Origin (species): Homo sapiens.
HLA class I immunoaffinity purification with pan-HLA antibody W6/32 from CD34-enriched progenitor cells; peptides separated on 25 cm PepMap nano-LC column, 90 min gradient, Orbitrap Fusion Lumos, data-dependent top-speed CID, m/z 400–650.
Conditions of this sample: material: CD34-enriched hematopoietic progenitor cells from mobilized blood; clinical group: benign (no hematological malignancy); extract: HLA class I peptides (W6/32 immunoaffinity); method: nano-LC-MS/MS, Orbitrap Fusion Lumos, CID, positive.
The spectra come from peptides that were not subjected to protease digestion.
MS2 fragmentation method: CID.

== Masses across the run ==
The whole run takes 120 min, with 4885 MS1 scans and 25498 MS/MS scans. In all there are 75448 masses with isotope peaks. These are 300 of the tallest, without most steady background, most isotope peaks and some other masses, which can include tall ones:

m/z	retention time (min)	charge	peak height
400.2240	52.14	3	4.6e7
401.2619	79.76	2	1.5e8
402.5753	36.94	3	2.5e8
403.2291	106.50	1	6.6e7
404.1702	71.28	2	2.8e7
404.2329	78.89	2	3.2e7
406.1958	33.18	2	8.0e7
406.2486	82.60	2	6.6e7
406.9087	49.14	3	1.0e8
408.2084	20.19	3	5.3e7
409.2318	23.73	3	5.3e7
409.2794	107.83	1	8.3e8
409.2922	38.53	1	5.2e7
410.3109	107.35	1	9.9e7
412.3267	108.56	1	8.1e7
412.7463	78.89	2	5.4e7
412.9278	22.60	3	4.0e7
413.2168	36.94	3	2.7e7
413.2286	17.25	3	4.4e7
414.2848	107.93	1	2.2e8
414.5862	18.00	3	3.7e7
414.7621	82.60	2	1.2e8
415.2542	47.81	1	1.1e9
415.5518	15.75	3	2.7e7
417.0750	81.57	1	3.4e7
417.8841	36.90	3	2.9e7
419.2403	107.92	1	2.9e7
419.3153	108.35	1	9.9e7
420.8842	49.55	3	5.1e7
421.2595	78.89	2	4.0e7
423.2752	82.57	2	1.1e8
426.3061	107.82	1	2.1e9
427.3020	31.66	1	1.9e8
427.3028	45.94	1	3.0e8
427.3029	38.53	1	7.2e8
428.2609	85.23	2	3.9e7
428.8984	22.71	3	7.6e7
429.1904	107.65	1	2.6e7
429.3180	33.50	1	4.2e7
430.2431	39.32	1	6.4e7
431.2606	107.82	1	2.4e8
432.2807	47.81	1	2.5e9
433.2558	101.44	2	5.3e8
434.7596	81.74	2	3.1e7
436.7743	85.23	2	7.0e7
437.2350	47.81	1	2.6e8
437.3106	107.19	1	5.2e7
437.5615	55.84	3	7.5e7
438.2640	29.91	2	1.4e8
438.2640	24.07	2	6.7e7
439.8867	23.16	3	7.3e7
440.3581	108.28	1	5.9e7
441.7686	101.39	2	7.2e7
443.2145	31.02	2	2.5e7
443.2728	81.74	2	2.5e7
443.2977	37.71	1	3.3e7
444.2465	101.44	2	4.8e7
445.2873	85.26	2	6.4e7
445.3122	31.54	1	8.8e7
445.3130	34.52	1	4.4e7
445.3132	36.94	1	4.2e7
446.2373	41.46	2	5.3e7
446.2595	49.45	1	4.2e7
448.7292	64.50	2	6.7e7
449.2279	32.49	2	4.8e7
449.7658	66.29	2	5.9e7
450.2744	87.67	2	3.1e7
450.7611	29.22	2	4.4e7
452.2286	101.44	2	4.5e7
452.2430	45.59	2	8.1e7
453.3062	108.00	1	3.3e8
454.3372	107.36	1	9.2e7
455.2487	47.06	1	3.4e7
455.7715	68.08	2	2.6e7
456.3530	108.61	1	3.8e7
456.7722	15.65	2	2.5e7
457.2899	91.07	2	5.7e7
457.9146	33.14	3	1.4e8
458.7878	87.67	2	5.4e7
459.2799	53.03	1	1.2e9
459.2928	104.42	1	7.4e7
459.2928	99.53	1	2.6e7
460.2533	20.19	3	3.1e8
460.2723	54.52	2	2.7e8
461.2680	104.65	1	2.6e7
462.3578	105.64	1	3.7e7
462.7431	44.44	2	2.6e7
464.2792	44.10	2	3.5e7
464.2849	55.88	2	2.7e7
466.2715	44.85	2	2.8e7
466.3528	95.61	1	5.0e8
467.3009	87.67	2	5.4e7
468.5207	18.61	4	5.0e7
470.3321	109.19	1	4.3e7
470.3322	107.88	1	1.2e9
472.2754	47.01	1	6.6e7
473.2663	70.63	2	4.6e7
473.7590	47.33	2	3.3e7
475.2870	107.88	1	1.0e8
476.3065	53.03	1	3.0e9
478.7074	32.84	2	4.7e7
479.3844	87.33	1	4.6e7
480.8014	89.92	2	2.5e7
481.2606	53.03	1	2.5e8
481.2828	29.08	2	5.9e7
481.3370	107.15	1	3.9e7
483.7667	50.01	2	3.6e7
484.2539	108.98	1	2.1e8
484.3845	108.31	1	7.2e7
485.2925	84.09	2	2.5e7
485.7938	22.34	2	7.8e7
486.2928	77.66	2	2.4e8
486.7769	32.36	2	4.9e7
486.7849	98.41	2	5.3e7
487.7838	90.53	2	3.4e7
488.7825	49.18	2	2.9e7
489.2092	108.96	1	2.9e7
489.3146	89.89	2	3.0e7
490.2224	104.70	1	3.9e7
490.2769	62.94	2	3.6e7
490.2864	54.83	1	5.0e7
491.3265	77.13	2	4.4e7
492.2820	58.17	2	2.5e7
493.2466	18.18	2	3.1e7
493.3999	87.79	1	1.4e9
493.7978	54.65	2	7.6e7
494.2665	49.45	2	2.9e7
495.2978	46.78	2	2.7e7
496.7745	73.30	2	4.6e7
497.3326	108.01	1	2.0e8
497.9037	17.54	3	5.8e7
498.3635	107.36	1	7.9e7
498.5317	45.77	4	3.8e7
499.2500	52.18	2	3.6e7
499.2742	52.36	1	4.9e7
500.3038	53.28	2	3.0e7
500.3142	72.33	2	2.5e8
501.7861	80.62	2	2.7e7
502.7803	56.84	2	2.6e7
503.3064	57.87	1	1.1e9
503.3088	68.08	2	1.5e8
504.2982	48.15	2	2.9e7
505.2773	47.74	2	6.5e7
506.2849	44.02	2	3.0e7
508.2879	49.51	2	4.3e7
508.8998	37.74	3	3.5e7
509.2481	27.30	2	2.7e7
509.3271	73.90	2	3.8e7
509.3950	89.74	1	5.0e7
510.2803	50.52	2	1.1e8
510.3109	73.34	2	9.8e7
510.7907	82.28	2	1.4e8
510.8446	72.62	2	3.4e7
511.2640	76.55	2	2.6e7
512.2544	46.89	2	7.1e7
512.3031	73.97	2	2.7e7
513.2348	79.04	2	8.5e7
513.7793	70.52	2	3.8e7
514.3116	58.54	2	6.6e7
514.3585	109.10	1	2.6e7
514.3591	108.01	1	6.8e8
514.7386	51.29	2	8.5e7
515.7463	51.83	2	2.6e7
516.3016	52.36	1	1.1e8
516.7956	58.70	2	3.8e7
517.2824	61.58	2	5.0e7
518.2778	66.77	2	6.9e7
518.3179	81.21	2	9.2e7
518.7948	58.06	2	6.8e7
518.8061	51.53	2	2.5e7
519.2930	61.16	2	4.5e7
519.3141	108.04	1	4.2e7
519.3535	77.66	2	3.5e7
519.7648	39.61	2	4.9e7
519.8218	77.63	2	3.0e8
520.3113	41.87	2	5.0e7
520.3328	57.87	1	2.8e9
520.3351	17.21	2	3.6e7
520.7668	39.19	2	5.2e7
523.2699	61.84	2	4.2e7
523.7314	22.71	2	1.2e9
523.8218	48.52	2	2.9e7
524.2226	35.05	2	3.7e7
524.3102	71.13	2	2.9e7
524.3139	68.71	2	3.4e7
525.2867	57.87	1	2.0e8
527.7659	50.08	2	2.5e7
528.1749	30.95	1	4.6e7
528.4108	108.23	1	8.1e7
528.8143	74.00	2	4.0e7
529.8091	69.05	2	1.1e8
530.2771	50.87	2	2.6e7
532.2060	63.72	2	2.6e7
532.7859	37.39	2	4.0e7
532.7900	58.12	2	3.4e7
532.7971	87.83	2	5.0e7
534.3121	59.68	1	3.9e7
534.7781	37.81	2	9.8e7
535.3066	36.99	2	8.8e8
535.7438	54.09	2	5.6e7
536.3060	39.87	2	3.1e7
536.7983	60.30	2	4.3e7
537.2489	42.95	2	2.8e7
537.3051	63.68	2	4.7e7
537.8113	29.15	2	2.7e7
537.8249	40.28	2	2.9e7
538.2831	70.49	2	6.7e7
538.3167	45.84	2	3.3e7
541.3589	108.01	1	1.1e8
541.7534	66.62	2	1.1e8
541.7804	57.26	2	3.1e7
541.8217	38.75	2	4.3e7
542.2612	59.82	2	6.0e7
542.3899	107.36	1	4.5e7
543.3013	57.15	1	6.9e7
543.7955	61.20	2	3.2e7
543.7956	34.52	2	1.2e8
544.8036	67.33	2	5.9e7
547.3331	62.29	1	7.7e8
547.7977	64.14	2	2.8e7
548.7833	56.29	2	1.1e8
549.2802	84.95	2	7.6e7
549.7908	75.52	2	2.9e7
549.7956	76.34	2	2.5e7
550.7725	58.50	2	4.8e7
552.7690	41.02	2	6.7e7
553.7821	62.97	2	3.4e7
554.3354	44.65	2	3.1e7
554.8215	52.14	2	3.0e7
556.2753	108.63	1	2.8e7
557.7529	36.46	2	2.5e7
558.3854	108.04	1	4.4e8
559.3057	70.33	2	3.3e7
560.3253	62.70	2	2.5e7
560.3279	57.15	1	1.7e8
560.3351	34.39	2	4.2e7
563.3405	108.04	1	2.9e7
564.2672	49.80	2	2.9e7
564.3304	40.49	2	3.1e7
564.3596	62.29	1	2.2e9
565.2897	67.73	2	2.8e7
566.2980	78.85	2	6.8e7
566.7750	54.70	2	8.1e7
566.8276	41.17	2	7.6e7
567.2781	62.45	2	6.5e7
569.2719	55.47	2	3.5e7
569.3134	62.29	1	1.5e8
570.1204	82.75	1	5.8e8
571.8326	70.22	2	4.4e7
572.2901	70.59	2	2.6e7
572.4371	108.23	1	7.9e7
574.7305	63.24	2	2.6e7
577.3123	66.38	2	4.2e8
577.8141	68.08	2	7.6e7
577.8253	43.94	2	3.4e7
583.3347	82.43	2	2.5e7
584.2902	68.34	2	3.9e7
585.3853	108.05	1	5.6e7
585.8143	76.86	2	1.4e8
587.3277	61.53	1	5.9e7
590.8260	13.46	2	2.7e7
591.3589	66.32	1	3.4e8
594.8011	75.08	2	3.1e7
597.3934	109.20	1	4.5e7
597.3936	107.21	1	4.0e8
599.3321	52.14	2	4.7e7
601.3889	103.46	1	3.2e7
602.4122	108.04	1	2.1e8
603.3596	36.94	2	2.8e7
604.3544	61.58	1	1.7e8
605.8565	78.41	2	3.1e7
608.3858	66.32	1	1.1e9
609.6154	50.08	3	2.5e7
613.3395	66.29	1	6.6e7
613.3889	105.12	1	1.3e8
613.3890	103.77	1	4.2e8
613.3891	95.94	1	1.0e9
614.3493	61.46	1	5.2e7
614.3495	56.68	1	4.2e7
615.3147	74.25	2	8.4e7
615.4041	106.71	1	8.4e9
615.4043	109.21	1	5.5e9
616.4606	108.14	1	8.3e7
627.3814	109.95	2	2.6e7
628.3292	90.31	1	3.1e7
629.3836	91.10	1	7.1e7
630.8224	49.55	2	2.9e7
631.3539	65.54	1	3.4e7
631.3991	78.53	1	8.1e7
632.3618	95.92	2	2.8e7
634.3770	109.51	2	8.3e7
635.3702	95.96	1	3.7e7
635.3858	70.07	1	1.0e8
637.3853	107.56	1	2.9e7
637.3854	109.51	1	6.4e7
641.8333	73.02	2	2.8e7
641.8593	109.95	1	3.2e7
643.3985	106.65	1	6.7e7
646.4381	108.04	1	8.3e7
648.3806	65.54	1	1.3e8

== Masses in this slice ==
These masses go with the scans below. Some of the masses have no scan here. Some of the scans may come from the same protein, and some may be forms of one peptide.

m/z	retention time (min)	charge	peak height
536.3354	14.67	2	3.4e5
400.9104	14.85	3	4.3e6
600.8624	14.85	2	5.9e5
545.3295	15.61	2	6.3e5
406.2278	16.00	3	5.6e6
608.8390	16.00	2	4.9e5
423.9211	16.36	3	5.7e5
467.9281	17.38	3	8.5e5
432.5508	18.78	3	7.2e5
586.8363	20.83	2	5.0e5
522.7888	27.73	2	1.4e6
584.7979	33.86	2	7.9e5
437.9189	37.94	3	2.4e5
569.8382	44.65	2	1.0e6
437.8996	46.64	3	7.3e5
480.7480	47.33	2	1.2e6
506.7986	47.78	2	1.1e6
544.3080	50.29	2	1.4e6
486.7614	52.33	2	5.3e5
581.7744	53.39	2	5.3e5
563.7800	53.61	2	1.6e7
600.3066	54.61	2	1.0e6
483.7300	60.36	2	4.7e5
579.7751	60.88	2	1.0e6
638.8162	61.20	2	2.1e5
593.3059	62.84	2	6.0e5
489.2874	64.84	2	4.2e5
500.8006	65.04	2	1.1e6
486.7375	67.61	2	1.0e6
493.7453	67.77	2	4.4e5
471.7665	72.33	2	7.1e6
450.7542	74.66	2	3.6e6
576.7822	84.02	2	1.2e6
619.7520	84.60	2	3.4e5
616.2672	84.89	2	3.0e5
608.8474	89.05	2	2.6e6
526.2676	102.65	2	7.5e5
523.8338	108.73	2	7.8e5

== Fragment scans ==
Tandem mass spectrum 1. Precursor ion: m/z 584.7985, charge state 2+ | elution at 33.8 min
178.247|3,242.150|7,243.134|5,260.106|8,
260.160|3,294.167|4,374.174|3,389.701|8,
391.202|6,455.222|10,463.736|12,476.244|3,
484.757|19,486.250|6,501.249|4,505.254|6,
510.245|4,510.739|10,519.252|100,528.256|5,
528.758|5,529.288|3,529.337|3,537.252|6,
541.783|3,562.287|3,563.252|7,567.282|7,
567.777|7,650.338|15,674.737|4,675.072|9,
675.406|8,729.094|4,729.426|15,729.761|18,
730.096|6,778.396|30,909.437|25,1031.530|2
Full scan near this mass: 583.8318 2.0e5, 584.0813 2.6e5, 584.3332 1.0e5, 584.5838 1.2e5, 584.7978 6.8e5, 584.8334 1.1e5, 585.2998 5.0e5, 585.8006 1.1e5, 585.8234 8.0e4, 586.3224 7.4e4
Best candidate: HRNELQMQL
Chance of being right: 99%
From: Rho-associated protein kinase 1 (ROCK1, Q13464)
What each peak is:
778.396	b6
909.437	b7
650.338	b5
455.222	b7++
510.739	b8-NH3++
389.701	b6++
260.106	internal QM
242.150	y2-H2O
391.202	y3
537.252	b4
243.134	y2-NH3
294.167	b2
510.245	b8-H2O++
501.249	y4-H2O
260.160	y2
374.174	y3-NH3
1031.530	y8

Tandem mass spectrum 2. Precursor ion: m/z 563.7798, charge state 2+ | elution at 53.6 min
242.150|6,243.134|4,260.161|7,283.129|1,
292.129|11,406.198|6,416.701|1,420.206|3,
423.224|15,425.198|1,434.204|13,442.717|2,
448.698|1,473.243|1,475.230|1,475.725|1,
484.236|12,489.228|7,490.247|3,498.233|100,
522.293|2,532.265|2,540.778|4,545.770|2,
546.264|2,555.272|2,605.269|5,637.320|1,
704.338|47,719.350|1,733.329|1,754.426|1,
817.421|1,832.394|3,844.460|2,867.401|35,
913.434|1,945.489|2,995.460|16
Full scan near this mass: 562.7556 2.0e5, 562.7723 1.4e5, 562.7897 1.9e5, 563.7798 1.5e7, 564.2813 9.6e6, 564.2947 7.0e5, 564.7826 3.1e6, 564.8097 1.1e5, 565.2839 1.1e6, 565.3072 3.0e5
Best candidate: GRFEDVYQL
Chance of being right: 99%
From: MAP kinase-interacting serine/threonine-protein kinase 2 (MKNK2, Q9HBH9)
What each peak is:
498.233	b8++
704.338	b6
867.401	b7
995.460	b8
423.224	y3
434.204	b7++
292.129	internal YQ
489.228	b8-H2O++
260.161	y2
242.150	y2-H2O
406.198	y3-NH3
605.269	b5
243.134	y2-NH3
522.293	y4
555.272	precursor-NH3++
425.198	b7-H2O++
637.320	y5
913.434	y7

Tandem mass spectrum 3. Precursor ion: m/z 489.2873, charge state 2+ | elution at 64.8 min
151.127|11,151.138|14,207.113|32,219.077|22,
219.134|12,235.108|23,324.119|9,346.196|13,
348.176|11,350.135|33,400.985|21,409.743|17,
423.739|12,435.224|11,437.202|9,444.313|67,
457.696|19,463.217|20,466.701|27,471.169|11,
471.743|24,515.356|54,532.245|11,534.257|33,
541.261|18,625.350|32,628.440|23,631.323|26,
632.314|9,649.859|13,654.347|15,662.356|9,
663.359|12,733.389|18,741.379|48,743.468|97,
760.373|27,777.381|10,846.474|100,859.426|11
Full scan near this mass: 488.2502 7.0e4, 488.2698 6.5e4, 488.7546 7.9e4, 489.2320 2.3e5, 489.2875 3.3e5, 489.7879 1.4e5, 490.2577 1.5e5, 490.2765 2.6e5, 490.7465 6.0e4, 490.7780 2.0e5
Best candidate: AYDLAKALL
Chance of being right: 99%
From: Sister chromatid cohesion protein PDS5 homolog B (PDS5B, Q9NTI5)
What each peak is:
846.474	b8
743.468	y7
515.356	y5
350.135	b3
534.257	b5
207.113	a2
628.440	y6
235.108	b2
463.217	b4
733.389	b7
423.739	b8++
435.224	a4
662.356	b6

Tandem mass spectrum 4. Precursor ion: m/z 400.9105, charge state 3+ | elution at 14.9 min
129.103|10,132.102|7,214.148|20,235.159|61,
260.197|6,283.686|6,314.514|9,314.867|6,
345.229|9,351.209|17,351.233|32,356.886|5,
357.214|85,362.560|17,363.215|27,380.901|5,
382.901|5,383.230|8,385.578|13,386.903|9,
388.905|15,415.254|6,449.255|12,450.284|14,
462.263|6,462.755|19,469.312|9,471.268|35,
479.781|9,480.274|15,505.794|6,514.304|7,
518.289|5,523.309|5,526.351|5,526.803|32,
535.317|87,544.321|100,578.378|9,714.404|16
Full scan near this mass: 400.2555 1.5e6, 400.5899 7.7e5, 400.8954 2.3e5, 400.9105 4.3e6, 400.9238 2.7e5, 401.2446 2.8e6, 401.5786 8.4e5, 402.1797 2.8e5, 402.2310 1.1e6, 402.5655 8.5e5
Best candidate: RRRELTEKL
Chance of being right: 90%
From: Fos-related antigen 2 (FOSL2, P15408)
What each peak is:
535.317	b8++
235.159	b3++
471.268	b7++
526.803	b8-NH3++
462.755	b7-NH3++
714.404	y6-H2O
469.312	b3
514.304	y8-NH3++
132.102	y1
260.197	y2
462.263	b7-H2O++

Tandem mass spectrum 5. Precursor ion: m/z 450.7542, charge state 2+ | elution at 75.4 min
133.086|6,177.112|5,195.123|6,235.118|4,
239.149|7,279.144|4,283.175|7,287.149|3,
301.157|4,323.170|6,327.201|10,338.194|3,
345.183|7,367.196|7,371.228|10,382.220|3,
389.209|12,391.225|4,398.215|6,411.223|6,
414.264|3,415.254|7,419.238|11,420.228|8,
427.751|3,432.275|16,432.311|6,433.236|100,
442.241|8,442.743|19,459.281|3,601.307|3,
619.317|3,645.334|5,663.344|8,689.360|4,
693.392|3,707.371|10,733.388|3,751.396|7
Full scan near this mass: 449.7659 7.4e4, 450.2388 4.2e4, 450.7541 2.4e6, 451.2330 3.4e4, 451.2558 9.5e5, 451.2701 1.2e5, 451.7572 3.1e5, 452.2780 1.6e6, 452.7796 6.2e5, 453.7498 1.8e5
Best candidate: no confident match

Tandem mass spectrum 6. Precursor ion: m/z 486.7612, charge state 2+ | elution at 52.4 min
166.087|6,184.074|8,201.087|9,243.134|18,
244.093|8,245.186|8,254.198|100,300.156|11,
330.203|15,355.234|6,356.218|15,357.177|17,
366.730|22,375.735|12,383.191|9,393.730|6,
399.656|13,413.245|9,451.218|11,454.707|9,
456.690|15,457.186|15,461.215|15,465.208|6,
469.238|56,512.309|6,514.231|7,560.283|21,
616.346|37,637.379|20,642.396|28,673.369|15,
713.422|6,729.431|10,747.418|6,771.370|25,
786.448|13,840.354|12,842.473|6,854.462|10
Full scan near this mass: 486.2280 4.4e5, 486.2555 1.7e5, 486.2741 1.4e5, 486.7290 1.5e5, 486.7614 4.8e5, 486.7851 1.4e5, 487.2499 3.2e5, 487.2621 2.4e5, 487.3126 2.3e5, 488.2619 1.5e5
Best candidate: GELLVHTGF
Chance of being right: 99%
From: Type-1 angiotensin II receptor-associated protein (AGTRAP, Q6RW13)
What each peak is:
560.283	y5
673.369	y6
461.215	y4
786.448	y7
300.156	b3
512.309	b5
166.087	y1
393.730	y7++

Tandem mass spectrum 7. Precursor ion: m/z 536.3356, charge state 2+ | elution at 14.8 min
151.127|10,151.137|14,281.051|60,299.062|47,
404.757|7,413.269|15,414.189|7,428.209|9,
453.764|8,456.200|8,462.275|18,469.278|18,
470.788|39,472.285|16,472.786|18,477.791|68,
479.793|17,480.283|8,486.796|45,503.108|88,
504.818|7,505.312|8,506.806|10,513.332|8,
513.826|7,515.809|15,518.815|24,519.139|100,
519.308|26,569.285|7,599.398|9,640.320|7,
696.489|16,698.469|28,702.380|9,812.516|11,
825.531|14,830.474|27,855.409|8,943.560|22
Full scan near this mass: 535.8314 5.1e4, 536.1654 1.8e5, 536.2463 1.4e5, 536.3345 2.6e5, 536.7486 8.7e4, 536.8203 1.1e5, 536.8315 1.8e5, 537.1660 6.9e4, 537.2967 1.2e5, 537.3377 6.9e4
Best candidate: KRKSVVNQL
Chance of being right: 99%
From: Centrosome-associated protein 350 (CEP350, Q5VT06)
What each peak is:
470.788	b8++
698.469	b6
943.560	y8
472.786	y8++ M+1
462.275	b8-NH3++
472.285	y8++
812.516	b7
599.398	b5

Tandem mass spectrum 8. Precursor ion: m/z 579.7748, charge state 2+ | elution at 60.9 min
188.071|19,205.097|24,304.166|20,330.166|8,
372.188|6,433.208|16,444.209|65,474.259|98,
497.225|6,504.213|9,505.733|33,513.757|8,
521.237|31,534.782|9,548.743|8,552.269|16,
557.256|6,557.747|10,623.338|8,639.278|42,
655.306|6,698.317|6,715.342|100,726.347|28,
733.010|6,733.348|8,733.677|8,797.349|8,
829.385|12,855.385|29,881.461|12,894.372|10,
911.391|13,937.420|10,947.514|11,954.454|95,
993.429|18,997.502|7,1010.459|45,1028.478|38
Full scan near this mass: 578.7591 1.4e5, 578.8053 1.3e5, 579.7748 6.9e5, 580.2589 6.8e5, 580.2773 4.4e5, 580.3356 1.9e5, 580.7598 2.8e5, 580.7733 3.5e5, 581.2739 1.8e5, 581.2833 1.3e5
Best candidate: SELNPNAEVW
Chance of being right: 99%
From: La-related protein 4B (LARP4B, Q92615)
What each peak is:
715.342	y6
954.454	b9
444.209	b4
855.385	b8
726.347	b7
205.097	y1
304.166	y2
433.208	y3
829.385	y7
937.420	b9-NH3
330.166	b3
698.317	y6-NH3
655.306	b6
Likely co-fragmented peptide: VFDNYSANVM, 2+, precursor 580.26. Ions: y5 521.237, b5 639.278, b7 797.349, b8 911.391, b9 1010.459

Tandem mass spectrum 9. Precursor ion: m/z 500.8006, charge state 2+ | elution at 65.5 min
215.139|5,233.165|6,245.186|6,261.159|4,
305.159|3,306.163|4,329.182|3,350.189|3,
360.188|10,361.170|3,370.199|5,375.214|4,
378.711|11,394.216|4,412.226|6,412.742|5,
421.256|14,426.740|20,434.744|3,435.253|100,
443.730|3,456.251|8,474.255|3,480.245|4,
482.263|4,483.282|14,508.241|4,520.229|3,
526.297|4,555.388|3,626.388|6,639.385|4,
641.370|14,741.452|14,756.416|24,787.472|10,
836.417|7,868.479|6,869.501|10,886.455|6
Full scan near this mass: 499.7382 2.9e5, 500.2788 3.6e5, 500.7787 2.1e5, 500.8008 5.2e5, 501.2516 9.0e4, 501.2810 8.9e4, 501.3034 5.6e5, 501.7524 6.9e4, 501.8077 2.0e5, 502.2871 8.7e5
Best candidate: ARFPGNLLL
Chance of being right: 90%
From: TRPM8 channel-associated factor 1 (TCAF1, Q9Y4C2)
What each peak is:
435.253	b8++
756.416	b7
426.740	b8-NH3++
378.711	b7++
869.501	b8
245.186	y2
626.388	y6
370.199	b7-NH3++
375.214	b3

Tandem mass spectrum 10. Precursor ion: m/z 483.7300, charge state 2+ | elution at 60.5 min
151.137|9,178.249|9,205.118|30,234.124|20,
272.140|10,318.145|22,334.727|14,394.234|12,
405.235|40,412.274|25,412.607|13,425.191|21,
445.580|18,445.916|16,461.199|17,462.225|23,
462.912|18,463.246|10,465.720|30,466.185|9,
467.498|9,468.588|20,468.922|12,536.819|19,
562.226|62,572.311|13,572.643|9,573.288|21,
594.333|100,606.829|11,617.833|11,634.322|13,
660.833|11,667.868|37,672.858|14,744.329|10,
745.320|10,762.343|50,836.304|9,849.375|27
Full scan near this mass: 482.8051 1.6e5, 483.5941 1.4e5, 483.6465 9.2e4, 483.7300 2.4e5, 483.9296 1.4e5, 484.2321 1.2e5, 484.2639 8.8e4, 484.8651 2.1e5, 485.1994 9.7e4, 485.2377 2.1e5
Best candidate: NQGDFSLSV
Chance of being right: 90%
From: Tyrosine-protein phosphatase non-receptor type 6 (PTPN6, P29350)
What each peak is:
562.226	b5
762.343	b7
405.235	y4
205.118	y2
849.375	b8
744.329	b7-H2O
745.320	b7-NH3

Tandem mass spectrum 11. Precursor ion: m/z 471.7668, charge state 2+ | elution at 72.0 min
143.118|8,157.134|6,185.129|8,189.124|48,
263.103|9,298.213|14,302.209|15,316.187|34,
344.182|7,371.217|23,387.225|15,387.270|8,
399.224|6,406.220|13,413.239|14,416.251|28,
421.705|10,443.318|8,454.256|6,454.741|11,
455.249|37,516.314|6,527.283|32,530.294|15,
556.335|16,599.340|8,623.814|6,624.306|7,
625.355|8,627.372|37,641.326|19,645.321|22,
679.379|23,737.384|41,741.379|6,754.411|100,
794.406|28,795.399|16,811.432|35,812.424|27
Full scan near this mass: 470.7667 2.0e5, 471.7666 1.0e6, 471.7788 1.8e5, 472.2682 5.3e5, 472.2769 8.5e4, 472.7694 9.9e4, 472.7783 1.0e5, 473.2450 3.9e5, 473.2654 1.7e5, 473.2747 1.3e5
Best candidate: ALLDNNIGL
Chance of being right: 99%
From: Clustered mitochondria protein homolog (CLUH, O75153)
What each peak is:
754.411	b7
189.124	y2
737.384	b7-NH3
811.432	b8
527.283	b5
416.251	y4
794.406	b8-NH3
645.321	y6
641.326	b6
302.209	y3
530.294	y5
413.239	b4
298.213	b3
185.129	b2
624.306	b6-NH3
741.379	y7-NH3
157.134	a2
399.224	y4-NH3

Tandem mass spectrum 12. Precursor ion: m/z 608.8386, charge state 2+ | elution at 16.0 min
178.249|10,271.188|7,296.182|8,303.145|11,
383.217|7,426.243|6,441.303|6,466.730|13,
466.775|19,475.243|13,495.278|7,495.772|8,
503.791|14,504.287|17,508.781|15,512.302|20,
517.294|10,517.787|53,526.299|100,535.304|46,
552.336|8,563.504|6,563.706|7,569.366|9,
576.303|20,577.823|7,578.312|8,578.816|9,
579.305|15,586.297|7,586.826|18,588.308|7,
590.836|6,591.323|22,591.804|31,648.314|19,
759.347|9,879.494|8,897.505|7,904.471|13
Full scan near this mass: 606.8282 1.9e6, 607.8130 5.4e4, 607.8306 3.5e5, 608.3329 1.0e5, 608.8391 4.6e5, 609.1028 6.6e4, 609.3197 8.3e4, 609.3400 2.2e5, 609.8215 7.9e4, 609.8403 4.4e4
Best candidate: RRKQPFTHF
Chance of being right: 99%
From: Activating signal cointegrator 1 complex subunit 1 (ASCC1, Q8N9N2)
What each peak is:
526.299	b8++
517.787	b8-NH3++
648.314	y5
904.471	y7
303.145	y2
517.294	b8-H2O++
569.366	b4
759.347	y6-NH3
552.336	b4-NH3
296.182	b2-NH3
897.505	b7-NH3
441.303	b3

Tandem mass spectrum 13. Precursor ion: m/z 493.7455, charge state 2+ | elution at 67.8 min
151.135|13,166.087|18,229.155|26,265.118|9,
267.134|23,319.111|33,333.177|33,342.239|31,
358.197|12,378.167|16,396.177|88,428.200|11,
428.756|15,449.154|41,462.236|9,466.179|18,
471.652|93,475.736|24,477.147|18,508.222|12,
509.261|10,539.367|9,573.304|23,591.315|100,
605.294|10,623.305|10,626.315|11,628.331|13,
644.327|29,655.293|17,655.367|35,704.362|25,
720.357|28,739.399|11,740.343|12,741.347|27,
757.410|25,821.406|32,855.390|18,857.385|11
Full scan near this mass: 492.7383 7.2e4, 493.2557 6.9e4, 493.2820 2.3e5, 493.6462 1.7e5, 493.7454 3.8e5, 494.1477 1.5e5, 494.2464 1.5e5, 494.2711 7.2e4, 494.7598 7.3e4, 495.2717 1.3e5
Best candidate: YTVGGLETF
Chance of being right: 99%
From: Tyrosine-protein phosphatase non-receptor type 6 (PTPN6, P29350)
What each peak is:
591.315	b6
396.177	y3
821.406	b8
720.357	b7
704.362	y7-H2O
573.304	b6-H2O
267.134	y2
166.087	y1
378.167	y3-H2O
605.294	y6-H2O
623.305	y6
509.261	y4
265.118	b2

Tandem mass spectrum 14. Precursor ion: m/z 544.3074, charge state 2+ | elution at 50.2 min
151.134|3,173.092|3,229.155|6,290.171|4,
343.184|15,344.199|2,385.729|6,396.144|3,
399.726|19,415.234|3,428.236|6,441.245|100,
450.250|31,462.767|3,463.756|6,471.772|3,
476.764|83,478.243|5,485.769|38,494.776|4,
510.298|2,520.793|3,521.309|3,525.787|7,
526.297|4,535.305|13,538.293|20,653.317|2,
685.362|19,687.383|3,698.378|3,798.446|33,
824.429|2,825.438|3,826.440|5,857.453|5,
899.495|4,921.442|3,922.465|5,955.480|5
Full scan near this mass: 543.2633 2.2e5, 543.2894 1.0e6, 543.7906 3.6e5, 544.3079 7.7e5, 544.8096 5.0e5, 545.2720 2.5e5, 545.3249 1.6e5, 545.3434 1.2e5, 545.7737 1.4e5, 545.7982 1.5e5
Best candidate: RMLHFLTAV
Chance of being right: 99%
From: Ataxin-2-like protein (ATXN2L, Q8WWM7)
What each peak is:
441.245	b7-H2O++
476.764	b8-H2O++
485.769	b8++
798.446	b6
450.250	b7++
538.293	b4
685.362	b5
399.726	b6++
343.184	b5++
535.305	precursor-H2O++
899.495	b7
290.171	y3
173.092	internal TA
687.383	y6
510.298	a4
344.199	y6++

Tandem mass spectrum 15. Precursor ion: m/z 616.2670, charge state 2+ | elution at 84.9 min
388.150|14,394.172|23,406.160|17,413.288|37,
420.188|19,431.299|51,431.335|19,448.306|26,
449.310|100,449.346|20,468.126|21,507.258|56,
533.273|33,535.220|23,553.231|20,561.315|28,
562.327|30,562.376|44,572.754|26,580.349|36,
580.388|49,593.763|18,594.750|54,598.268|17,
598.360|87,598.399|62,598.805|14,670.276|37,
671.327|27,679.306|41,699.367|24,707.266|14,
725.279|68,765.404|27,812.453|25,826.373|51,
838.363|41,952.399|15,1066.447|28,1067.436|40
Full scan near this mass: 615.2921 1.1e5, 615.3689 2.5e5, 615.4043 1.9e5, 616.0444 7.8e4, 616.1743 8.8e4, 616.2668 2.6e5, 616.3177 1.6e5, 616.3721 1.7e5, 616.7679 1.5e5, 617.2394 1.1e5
Best candidate: EEFFGDLNNF
Chance of being right: 99%
From: Protein diaphanous homolog 2 (DIAPH2, O60879)
What each peak is:
725.279	b6
507.258	y4
826.373	y7
679.306	y6
838.363	b7
1066.447	b9
535.220	b4-H2O
394.172	y3
553.231	b4
406.160	b3
952.399	b8
388.150	b3-H2O
707.266	b6-H2O

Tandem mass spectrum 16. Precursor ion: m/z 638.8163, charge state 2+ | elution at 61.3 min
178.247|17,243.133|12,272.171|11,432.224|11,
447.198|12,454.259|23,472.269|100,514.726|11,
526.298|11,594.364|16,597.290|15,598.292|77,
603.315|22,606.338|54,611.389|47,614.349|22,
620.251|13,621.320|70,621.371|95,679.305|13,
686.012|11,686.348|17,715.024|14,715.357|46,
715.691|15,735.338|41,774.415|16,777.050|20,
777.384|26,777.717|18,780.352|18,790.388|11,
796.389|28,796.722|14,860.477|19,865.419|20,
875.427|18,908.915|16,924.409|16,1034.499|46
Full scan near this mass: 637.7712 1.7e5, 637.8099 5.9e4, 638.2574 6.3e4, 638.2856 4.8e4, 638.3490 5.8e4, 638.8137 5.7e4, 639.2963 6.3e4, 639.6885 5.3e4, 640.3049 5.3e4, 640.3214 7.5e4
Best candidate: IEMETQIHLY
Chance of being right: 90%
From: Lysosomal-trafficking regulator (LYST, Q99698)
What each peak is:
1034.499	y8
774.415	y6
243.133	b2
432.224	y3

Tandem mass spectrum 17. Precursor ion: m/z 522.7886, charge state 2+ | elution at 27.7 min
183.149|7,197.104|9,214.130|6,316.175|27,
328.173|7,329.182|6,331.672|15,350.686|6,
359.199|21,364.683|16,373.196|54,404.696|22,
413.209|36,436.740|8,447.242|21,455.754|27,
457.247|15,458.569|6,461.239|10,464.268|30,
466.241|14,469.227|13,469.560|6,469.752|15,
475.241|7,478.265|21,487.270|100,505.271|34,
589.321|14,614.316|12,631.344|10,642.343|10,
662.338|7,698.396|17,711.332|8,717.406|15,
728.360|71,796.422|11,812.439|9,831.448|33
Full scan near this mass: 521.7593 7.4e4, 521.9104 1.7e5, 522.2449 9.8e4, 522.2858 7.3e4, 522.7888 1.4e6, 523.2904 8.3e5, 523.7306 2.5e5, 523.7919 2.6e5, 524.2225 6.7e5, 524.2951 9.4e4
Best candidate: GRNFRNPLA
Chance of being right: 99%
From: Alpha-enolase (ENO1, P06733)
What each peak is:
728.360	b6-NH3
373.196	b6++
413.209	b7-NH3++
831.448	y7
316.175	b5++
478.265	b8++
364.683	b6-NH3++
717.406	y6
469.752	b8-NH3++
614.316	b5-NH3
631.344	b5
197.104	b2-NH3
475.241	b4
328.173	b3
214.130	b2

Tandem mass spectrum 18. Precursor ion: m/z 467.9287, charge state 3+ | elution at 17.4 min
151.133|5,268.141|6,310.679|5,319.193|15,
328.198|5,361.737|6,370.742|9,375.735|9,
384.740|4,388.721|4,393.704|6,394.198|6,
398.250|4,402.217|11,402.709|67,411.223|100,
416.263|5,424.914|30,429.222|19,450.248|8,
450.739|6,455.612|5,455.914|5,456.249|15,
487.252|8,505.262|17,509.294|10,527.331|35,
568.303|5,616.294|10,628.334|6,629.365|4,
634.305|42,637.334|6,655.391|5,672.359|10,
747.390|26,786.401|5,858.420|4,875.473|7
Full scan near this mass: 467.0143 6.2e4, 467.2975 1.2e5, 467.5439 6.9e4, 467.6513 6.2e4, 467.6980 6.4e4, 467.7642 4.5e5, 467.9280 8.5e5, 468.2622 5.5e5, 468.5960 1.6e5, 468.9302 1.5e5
Best candidate: ERLKQIEEQTK
Chance of being right: 99%
From: Moesin (MSN, P26038)
What each peak is:
634.305	y5
527.331	b4
424.914	y10+++
747.390	y6
429.222	y7-H2O++
505.262	y4
319.193	b5-H2O++
616.294	y5-H2O
375.735	b6-H2O++
487.252	y4-H2O
628.334	b10++
268.141	b2-H2O
655.391	b5
328.198	b5++
384.740	b6++
858.420	y7-NH3

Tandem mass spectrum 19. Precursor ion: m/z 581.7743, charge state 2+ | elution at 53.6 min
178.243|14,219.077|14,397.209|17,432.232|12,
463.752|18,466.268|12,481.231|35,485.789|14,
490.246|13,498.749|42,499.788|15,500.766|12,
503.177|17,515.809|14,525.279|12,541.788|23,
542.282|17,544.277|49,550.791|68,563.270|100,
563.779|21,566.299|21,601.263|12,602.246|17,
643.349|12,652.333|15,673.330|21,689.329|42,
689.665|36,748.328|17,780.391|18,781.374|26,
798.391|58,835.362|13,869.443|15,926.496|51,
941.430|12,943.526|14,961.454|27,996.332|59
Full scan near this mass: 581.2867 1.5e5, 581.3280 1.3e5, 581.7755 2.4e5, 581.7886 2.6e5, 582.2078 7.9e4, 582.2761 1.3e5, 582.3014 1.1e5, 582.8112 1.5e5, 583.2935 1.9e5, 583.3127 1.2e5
Best candidate: QEDFVFSKY
Chance of being right: 90%
From: Lysosomal-trafficking regulator (LYST, Q99698)
What each peak is:
544.277	y4
503.177	b4-NH3
602.246	b5-NH3
397.209	y3
748.328	b6-H2O
835.362	b7-H2O
601.263	b5-H2O
643.349	y5

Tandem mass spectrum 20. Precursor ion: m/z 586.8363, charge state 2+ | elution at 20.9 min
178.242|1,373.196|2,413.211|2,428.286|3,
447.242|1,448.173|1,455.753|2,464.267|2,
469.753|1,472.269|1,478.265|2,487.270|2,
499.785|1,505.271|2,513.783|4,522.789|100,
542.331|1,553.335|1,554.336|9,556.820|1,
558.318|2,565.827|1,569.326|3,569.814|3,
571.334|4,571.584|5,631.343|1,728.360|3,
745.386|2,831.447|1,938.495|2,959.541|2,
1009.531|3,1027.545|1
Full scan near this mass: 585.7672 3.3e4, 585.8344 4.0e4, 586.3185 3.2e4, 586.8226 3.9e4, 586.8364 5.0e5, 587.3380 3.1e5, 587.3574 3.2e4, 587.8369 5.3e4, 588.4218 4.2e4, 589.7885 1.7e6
Relative to scan 17, the neutral mass is about 128.10 Da heavier. Recurring here: that scan's b5, b6++ and b8++. Shifted by that mass: scan 17's y7 to 959.541 (y8 here).
Best candidate: GRNFRNPLAK
Chance of being right: 99%
From: Alpha-enolase (ENO1, P06733)
What each peak is:
513.783	b9++
728.360	b6-NH3
428.286	y4
1009.531	b9-NH3
938.495	b8-NH3
373.196	b6++
478.265	b8++
413.211	b7-NH3++
745.386	b6
959.541	y8
505.271	b9-NH3++
469.753	b8-NH3++
631.343	b5
542.331	y5

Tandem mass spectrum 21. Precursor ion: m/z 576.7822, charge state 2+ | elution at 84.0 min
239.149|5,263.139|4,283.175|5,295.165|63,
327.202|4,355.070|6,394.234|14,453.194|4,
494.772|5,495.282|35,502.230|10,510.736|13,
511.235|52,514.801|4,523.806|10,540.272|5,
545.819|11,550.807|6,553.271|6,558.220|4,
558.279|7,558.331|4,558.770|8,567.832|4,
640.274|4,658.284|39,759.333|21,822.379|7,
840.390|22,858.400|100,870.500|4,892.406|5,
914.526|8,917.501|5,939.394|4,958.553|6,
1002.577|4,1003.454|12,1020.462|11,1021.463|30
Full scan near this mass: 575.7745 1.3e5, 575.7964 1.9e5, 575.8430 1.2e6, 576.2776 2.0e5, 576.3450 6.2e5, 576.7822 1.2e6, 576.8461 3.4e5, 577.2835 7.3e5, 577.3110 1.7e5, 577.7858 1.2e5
Best candidate: EWDQVTVYL
Chance of being right: 99%
From: Ribosomal biogenesis protein LAS1L (LAS1L, Q9Y4W2)
What each peak is:
858.400	b7
295.165	y2
658.284	b5
495.282	y4
1021.463	b8
840.390	b7-H2O
759.333	b6
394.234	y3
1003.454	b8-H2O
640.274	b5-H2O
263.139	internal VY

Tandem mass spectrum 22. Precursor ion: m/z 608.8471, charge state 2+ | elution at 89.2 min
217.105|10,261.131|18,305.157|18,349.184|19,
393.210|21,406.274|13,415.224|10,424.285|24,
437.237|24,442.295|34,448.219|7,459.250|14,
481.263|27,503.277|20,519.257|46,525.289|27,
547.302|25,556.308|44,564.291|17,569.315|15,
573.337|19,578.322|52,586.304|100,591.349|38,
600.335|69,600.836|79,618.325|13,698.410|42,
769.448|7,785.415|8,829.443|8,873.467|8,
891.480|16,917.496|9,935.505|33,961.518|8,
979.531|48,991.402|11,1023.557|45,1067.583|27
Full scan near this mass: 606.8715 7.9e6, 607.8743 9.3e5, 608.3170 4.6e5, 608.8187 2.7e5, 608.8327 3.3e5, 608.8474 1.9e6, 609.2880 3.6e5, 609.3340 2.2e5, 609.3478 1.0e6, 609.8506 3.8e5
Best candidate: no confident match

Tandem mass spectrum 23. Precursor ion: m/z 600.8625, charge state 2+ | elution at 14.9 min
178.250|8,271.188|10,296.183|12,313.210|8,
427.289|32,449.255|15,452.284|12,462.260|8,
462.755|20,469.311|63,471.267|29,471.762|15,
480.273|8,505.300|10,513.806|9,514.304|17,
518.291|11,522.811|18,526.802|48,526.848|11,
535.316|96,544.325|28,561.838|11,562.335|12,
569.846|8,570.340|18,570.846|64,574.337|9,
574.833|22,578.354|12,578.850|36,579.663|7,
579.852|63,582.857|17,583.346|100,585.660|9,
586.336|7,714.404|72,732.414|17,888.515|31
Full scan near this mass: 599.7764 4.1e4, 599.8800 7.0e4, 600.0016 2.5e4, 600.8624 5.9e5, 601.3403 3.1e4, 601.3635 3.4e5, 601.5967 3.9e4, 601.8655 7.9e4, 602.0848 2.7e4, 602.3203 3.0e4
Same neutral mass as scan 4, in a different charge state and at about the same time. The peaks in common include that scan's b3, b7++ and b8++.
Best candidate: RRRELTEKL
Chance of being right: 99%
From: Fos-related antigen 2 (FOSL2, P15408)
What each peak is:
535.316	b8++
714.404	y6-H2O
469.311	b3
526.802	b8-NH3++
888.515	y7
471.267	b7++
462.755	b7-NH3++
522.811	y8++
732.414	y6
296.183	b2-NH3
452.284	b3-NH3
513.806	y8-H2O++
462.260	b7-H2O++
313.210	b2

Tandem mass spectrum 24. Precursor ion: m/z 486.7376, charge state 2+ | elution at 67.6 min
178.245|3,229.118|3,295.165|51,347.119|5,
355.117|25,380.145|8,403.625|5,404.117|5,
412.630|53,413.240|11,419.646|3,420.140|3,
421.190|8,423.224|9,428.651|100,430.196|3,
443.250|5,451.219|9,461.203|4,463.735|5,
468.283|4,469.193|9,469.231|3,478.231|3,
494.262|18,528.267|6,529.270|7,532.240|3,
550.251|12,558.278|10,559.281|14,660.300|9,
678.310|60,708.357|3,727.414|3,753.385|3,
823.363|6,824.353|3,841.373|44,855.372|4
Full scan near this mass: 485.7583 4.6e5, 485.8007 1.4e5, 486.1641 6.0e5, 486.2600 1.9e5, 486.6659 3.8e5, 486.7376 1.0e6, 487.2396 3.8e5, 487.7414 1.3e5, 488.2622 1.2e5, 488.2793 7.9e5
Best candidate: TYDVAQYI
Chance of being right: 99%
From: Ras association domain-containing protein 2 (RASSF2, P50749)
What each peak is:
678.310	b6
295.165	y2
841.373	b7
494.262	y4
550.251	b5
660.300	b6-H2O
423.224	y3
380.145	b3
823.363	b7-H2O
461.203	b4-H2O
824.353	b7-NH3
708.357	y6
532.240	b5-H2O
Likely co-fragmented peptide: SILEDPPSI, 2+, precursor 485.76. Ions: y4 413.240, b4 443.250, y5 528.267, b5 558.278

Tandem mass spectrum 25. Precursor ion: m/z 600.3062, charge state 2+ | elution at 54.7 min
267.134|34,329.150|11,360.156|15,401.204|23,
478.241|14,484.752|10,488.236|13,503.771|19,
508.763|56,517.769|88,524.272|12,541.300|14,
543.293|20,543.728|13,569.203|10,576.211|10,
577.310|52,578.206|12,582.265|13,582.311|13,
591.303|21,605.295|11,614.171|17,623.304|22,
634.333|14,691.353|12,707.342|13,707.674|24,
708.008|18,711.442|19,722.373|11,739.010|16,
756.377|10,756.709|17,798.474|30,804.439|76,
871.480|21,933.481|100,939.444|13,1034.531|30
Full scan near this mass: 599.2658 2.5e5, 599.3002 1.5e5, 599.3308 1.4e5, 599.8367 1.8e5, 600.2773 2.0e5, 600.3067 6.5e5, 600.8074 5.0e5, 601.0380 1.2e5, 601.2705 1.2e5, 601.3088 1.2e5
Compared with scan 13, the neutral mass is about 213.12 Da heavier. The peaks in common include that scan's y2 and y6. Moved by the same mass: that scan's b2 to 478.241 (b4 here), b6 to 804.439 (b8 here), b7 to 933.481 (b9 here), b8 to 1034.531 (b10 here), y4 to 722.373 (y7 here).
Best candidate: GRYTVGGLETF
Chance of being right: 99%
From: Tyrosine-protein phosphatase non-receptor type 6 (PTPN6, P29350)
What each peak is:
933.481	b9
517.769	b10++
804.439	b8
508.763	b10-H2O++
577.310	b5
267.134	y2
1034.531	b10
401.204	internal GLET
623.304	y6
591.303	precursor-H2O++
634.333	b6
478.241	b4
691.353	b7
722.373	y7
605.295	y6-H2O

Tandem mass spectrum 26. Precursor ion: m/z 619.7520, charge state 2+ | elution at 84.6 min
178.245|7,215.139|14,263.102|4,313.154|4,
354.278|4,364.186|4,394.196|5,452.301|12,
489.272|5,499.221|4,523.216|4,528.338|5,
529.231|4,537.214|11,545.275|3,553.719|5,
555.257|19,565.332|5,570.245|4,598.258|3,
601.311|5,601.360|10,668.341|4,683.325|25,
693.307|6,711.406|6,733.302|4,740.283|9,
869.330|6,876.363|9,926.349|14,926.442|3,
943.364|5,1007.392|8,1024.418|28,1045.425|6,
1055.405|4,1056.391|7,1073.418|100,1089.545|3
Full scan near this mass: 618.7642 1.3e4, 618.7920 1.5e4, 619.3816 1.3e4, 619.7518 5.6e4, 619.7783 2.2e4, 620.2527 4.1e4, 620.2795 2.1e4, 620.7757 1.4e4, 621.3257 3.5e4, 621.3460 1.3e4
Best candidate: [Gln->pyro-Glu]-QGVNDNEEGFF
Chance of being right: 90%
From: Fibrinogen beta chain (FGB, P02675)
What each peak is:
1073.418	b10
926.349	b9
740.283	b7
1056.391	b10-NH3
1045.425	a10
869.330	b8
499.221	y4
1055.405	b10-H2O
313.154	y2

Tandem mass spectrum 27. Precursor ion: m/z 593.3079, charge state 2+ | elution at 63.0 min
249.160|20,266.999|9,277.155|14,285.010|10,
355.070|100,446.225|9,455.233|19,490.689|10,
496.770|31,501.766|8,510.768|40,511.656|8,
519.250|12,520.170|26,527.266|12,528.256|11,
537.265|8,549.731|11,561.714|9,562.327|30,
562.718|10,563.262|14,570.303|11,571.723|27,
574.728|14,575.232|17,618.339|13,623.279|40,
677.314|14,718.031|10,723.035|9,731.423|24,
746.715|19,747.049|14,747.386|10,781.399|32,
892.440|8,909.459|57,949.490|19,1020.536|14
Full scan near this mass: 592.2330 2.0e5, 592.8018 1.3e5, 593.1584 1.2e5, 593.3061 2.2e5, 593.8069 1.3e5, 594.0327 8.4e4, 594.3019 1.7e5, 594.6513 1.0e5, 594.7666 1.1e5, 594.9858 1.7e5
Best candidate: LYQNCIRYI
Chance of being right: 99%
From: DISP complex protein LRCH3 (LRCH3, Q96II8)
What each peak is:
909.459	y7
781.399	y6
249.160	a2
455.233	y7++
277.155	b2
519.250	b4
528.256	y8-NH3++
446.225	b7++
892.440	y7-NH3

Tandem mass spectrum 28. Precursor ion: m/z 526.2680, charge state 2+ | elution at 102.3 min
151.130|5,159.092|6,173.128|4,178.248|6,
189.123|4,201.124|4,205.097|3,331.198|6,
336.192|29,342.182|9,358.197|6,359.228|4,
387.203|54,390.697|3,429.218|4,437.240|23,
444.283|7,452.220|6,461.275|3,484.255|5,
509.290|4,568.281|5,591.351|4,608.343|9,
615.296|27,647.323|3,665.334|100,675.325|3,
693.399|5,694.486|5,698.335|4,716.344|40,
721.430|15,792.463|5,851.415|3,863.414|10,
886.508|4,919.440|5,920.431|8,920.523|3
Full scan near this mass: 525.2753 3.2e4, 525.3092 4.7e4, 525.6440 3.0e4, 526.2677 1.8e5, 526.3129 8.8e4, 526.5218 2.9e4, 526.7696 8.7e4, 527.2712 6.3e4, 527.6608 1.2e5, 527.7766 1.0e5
Best candidate: SLWPMTFGL
Chance of being right: 99%
From: NADH dehydrogenase [ubiquinone] iron-sulfur protein 7, mitochondrial (NDUFS7, O75251)
What each peak is:
665.334	y6
387.203	b3
716.344	b6
336.192	y3
615.296	b5
437.240	y4
863.414	b7
920.431	b8
159.092	imm(W)
568.281	y5
484.255	b4
173.128	a2
698.335	b6-H2O
201.124	b2
189.123	y2
647.323	y6-H2O
205.097	internal FG
851.415	y7

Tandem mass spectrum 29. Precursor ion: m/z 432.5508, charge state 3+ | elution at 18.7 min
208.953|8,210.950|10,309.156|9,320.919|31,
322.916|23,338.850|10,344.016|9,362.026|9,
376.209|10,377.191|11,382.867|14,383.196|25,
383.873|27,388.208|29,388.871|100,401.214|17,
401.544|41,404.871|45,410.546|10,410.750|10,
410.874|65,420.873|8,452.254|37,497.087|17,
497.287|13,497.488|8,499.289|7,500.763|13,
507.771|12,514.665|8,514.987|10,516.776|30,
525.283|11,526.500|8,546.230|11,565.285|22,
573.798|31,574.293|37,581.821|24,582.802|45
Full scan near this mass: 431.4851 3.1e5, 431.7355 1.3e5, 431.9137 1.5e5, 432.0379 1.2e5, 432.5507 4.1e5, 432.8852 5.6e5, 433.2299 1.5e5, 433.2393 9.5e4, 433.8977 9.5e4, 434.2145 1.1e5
Best candidate: RRLMMSKENM
Chance of being right: 90%
From: Ubiquitin-conjugating enzyme E2 variant 1 (UBE2V1, Q13404) (or a close relative)
What each peak is:
452.254	b7++
573.798	b9++
516.776	b8++
388.208	b6++
565.285	b9-NH3++
507.771	b8-H2O++

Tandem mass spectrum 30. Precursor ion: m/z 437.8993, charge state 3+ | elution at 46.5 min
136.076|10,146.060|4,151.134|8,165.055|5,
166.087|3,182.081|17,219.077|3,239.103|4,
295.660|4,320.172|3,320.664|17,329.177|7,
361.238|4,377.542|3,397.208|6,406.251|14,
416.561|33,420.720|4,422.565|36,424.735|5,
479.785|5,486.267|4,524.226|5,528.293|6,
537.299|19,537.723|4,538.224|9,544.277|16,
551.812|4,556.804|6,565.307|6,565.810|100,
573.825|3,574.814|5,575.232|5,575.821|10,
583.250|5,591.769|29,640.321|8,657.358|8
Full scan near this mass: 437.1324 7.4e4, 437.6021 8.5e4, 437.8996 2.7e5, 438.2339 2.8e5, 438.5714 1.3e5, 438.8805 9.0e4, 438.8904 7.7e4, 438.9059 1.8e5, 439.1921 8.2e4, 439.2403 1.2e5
Best candidate: YRIKLHFDGY
Chance of being right: 99%
From: Lethal(3)malignant brain tumor-like protein 3 (L3MBTL3, Q96JM7)
What each peak is:
565.810	b9++
537.299	b8++
182.081	y1
406.251	b6++
136.076	imm(Y)
556.804	b9-H2O++
528.293	b8-H2O++
574.814	y9++
479.785	b7++
239.103	y2
320.172	b2

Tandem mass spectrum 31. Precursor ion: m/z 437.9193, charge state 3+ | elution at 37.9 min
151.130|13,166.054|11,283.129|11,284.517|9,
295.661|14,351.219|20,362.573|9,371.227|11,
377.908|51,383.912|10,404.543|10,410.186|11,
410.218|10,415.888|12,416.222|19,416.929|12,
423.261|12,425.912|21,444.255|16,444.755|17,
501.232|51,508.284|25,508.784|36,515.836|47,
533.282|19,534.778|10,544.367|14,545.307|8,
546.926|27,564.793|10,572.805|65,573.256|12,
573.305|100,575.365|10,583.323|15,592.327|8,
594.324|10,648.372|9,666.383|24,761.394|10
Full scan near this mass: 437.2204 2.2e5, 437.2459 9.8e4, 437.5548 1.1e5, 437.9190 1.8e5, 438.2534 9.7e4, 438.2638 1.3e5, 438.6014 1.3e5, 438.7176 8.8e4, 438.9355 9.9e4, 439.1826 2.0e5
Best candidate: QRFTIDKYLK
Chance of being right: 90%
From: Elongator complex protein 1 (ELP1, O95163)
What each peak is:
666.383	y5
533.282	b4
583.323	b9++
423.261	y3
761.394	b6
648.372	y5-H2O

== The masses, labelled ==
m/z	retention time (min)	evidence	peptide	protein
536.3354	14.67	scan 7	KRKSVVNQL	CEP350
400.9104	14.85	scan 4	RRRELTEKL	FOSL2
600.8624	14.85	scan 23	RRRELTEKL	FOSL2
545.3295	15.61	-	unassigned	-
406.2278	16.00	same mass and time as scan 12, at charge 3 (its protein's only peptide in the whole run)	RRKQPFTHF	ASCC1 (rests on one peptide)
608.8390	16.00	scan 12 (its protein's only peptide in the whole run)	RRKQPFTHF	ASCC1 (rests on one peptide)
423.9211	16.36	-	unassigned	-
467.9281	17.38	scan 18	ERLKQIEEQTK	MSN
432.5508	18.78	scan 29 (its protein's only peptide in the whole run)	RRLMMSKENM	UBE2V1 (or a close relative) (rests on one peptide)
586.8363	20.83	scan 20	GRNFRNPLAK	ENO1
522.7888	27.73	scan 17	GRNFRNPLA	ENO1
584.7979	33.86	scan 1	HRNELQMQL	ROCK1
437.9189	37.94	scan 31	QRFTIDKYLK	ELP1
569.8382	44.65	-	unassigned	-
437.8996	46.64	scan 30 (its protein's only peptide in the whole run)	YRIKLHFDGY	L3MBTL3 (rests on one peptide)
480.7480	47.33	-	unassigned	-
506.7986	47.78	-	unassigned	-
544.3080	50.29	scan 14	RMLHFLTAV	ATXN2L
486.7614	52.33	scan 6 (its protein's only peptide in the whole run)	GELLVHTGF	AGTRAP (rests on one peptide)
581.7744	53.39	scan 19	QEDFVFSKY	LYST
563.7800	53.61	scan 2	GRFEDVYQL	MKNK2
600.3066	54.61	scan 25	GRYTVGGLETF	PTPN6
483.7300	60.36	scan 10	NQGDFSLSV	PTPN6
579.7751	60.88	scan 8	SELNPNAEVW	LARP4B
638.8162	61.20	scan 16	IEMETQIHLY	LYST
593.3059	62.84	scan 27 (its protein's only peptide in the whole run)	LYQNCIRYI	LRCH3 (rests on one peptide)
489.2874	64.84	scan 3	AYDLAKALL	PDS5B
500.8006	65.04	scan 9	ARFPGNLLL	TCAF1
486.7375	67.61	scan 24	TYDVAQYI	RASSF2
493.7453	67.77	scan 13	YTVGGLETF	PTPN6
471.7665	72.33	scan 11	ALLDNNIGL	CLUH
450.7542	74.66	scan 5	unassigned	-
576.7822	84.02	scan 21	EWDQVTVYL	LAS1L
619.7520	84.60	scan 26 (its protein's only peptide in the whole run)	[Gln->pyro-Glu]-QGVNDNEEGFF	FGB (rests on one peptide)
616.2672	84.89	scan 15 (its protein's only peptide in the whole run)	EEFFGDLNNF	DIAPH2 (rests on one peptide)
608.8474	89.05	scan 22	unassigned	-
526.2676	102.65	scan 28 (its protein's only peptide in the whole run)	SLWPMTFGL	NDUFS7 (rests on one peptide)
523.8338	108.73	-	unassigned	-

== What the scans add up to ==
- Scans 10, 13 and 25: 3 peptides of Tyrosine-protein phosphatase non-receptor type 6 (PTPN6, P29350). These scans cover residues 35-43 and 174-184 of its 595 residues.
- Scans 16 and 19: 2 peptides of Lysosomal-trafficking regulator (LYST, Q99698). These scans cover residues 386-394 and 3604-3613 of its 3801 residues.
- Scans 17 and 20: 2 peptides of Alpha-enolase (ENO1, P06733). These scans cover residues 425-434 of its 434 residues.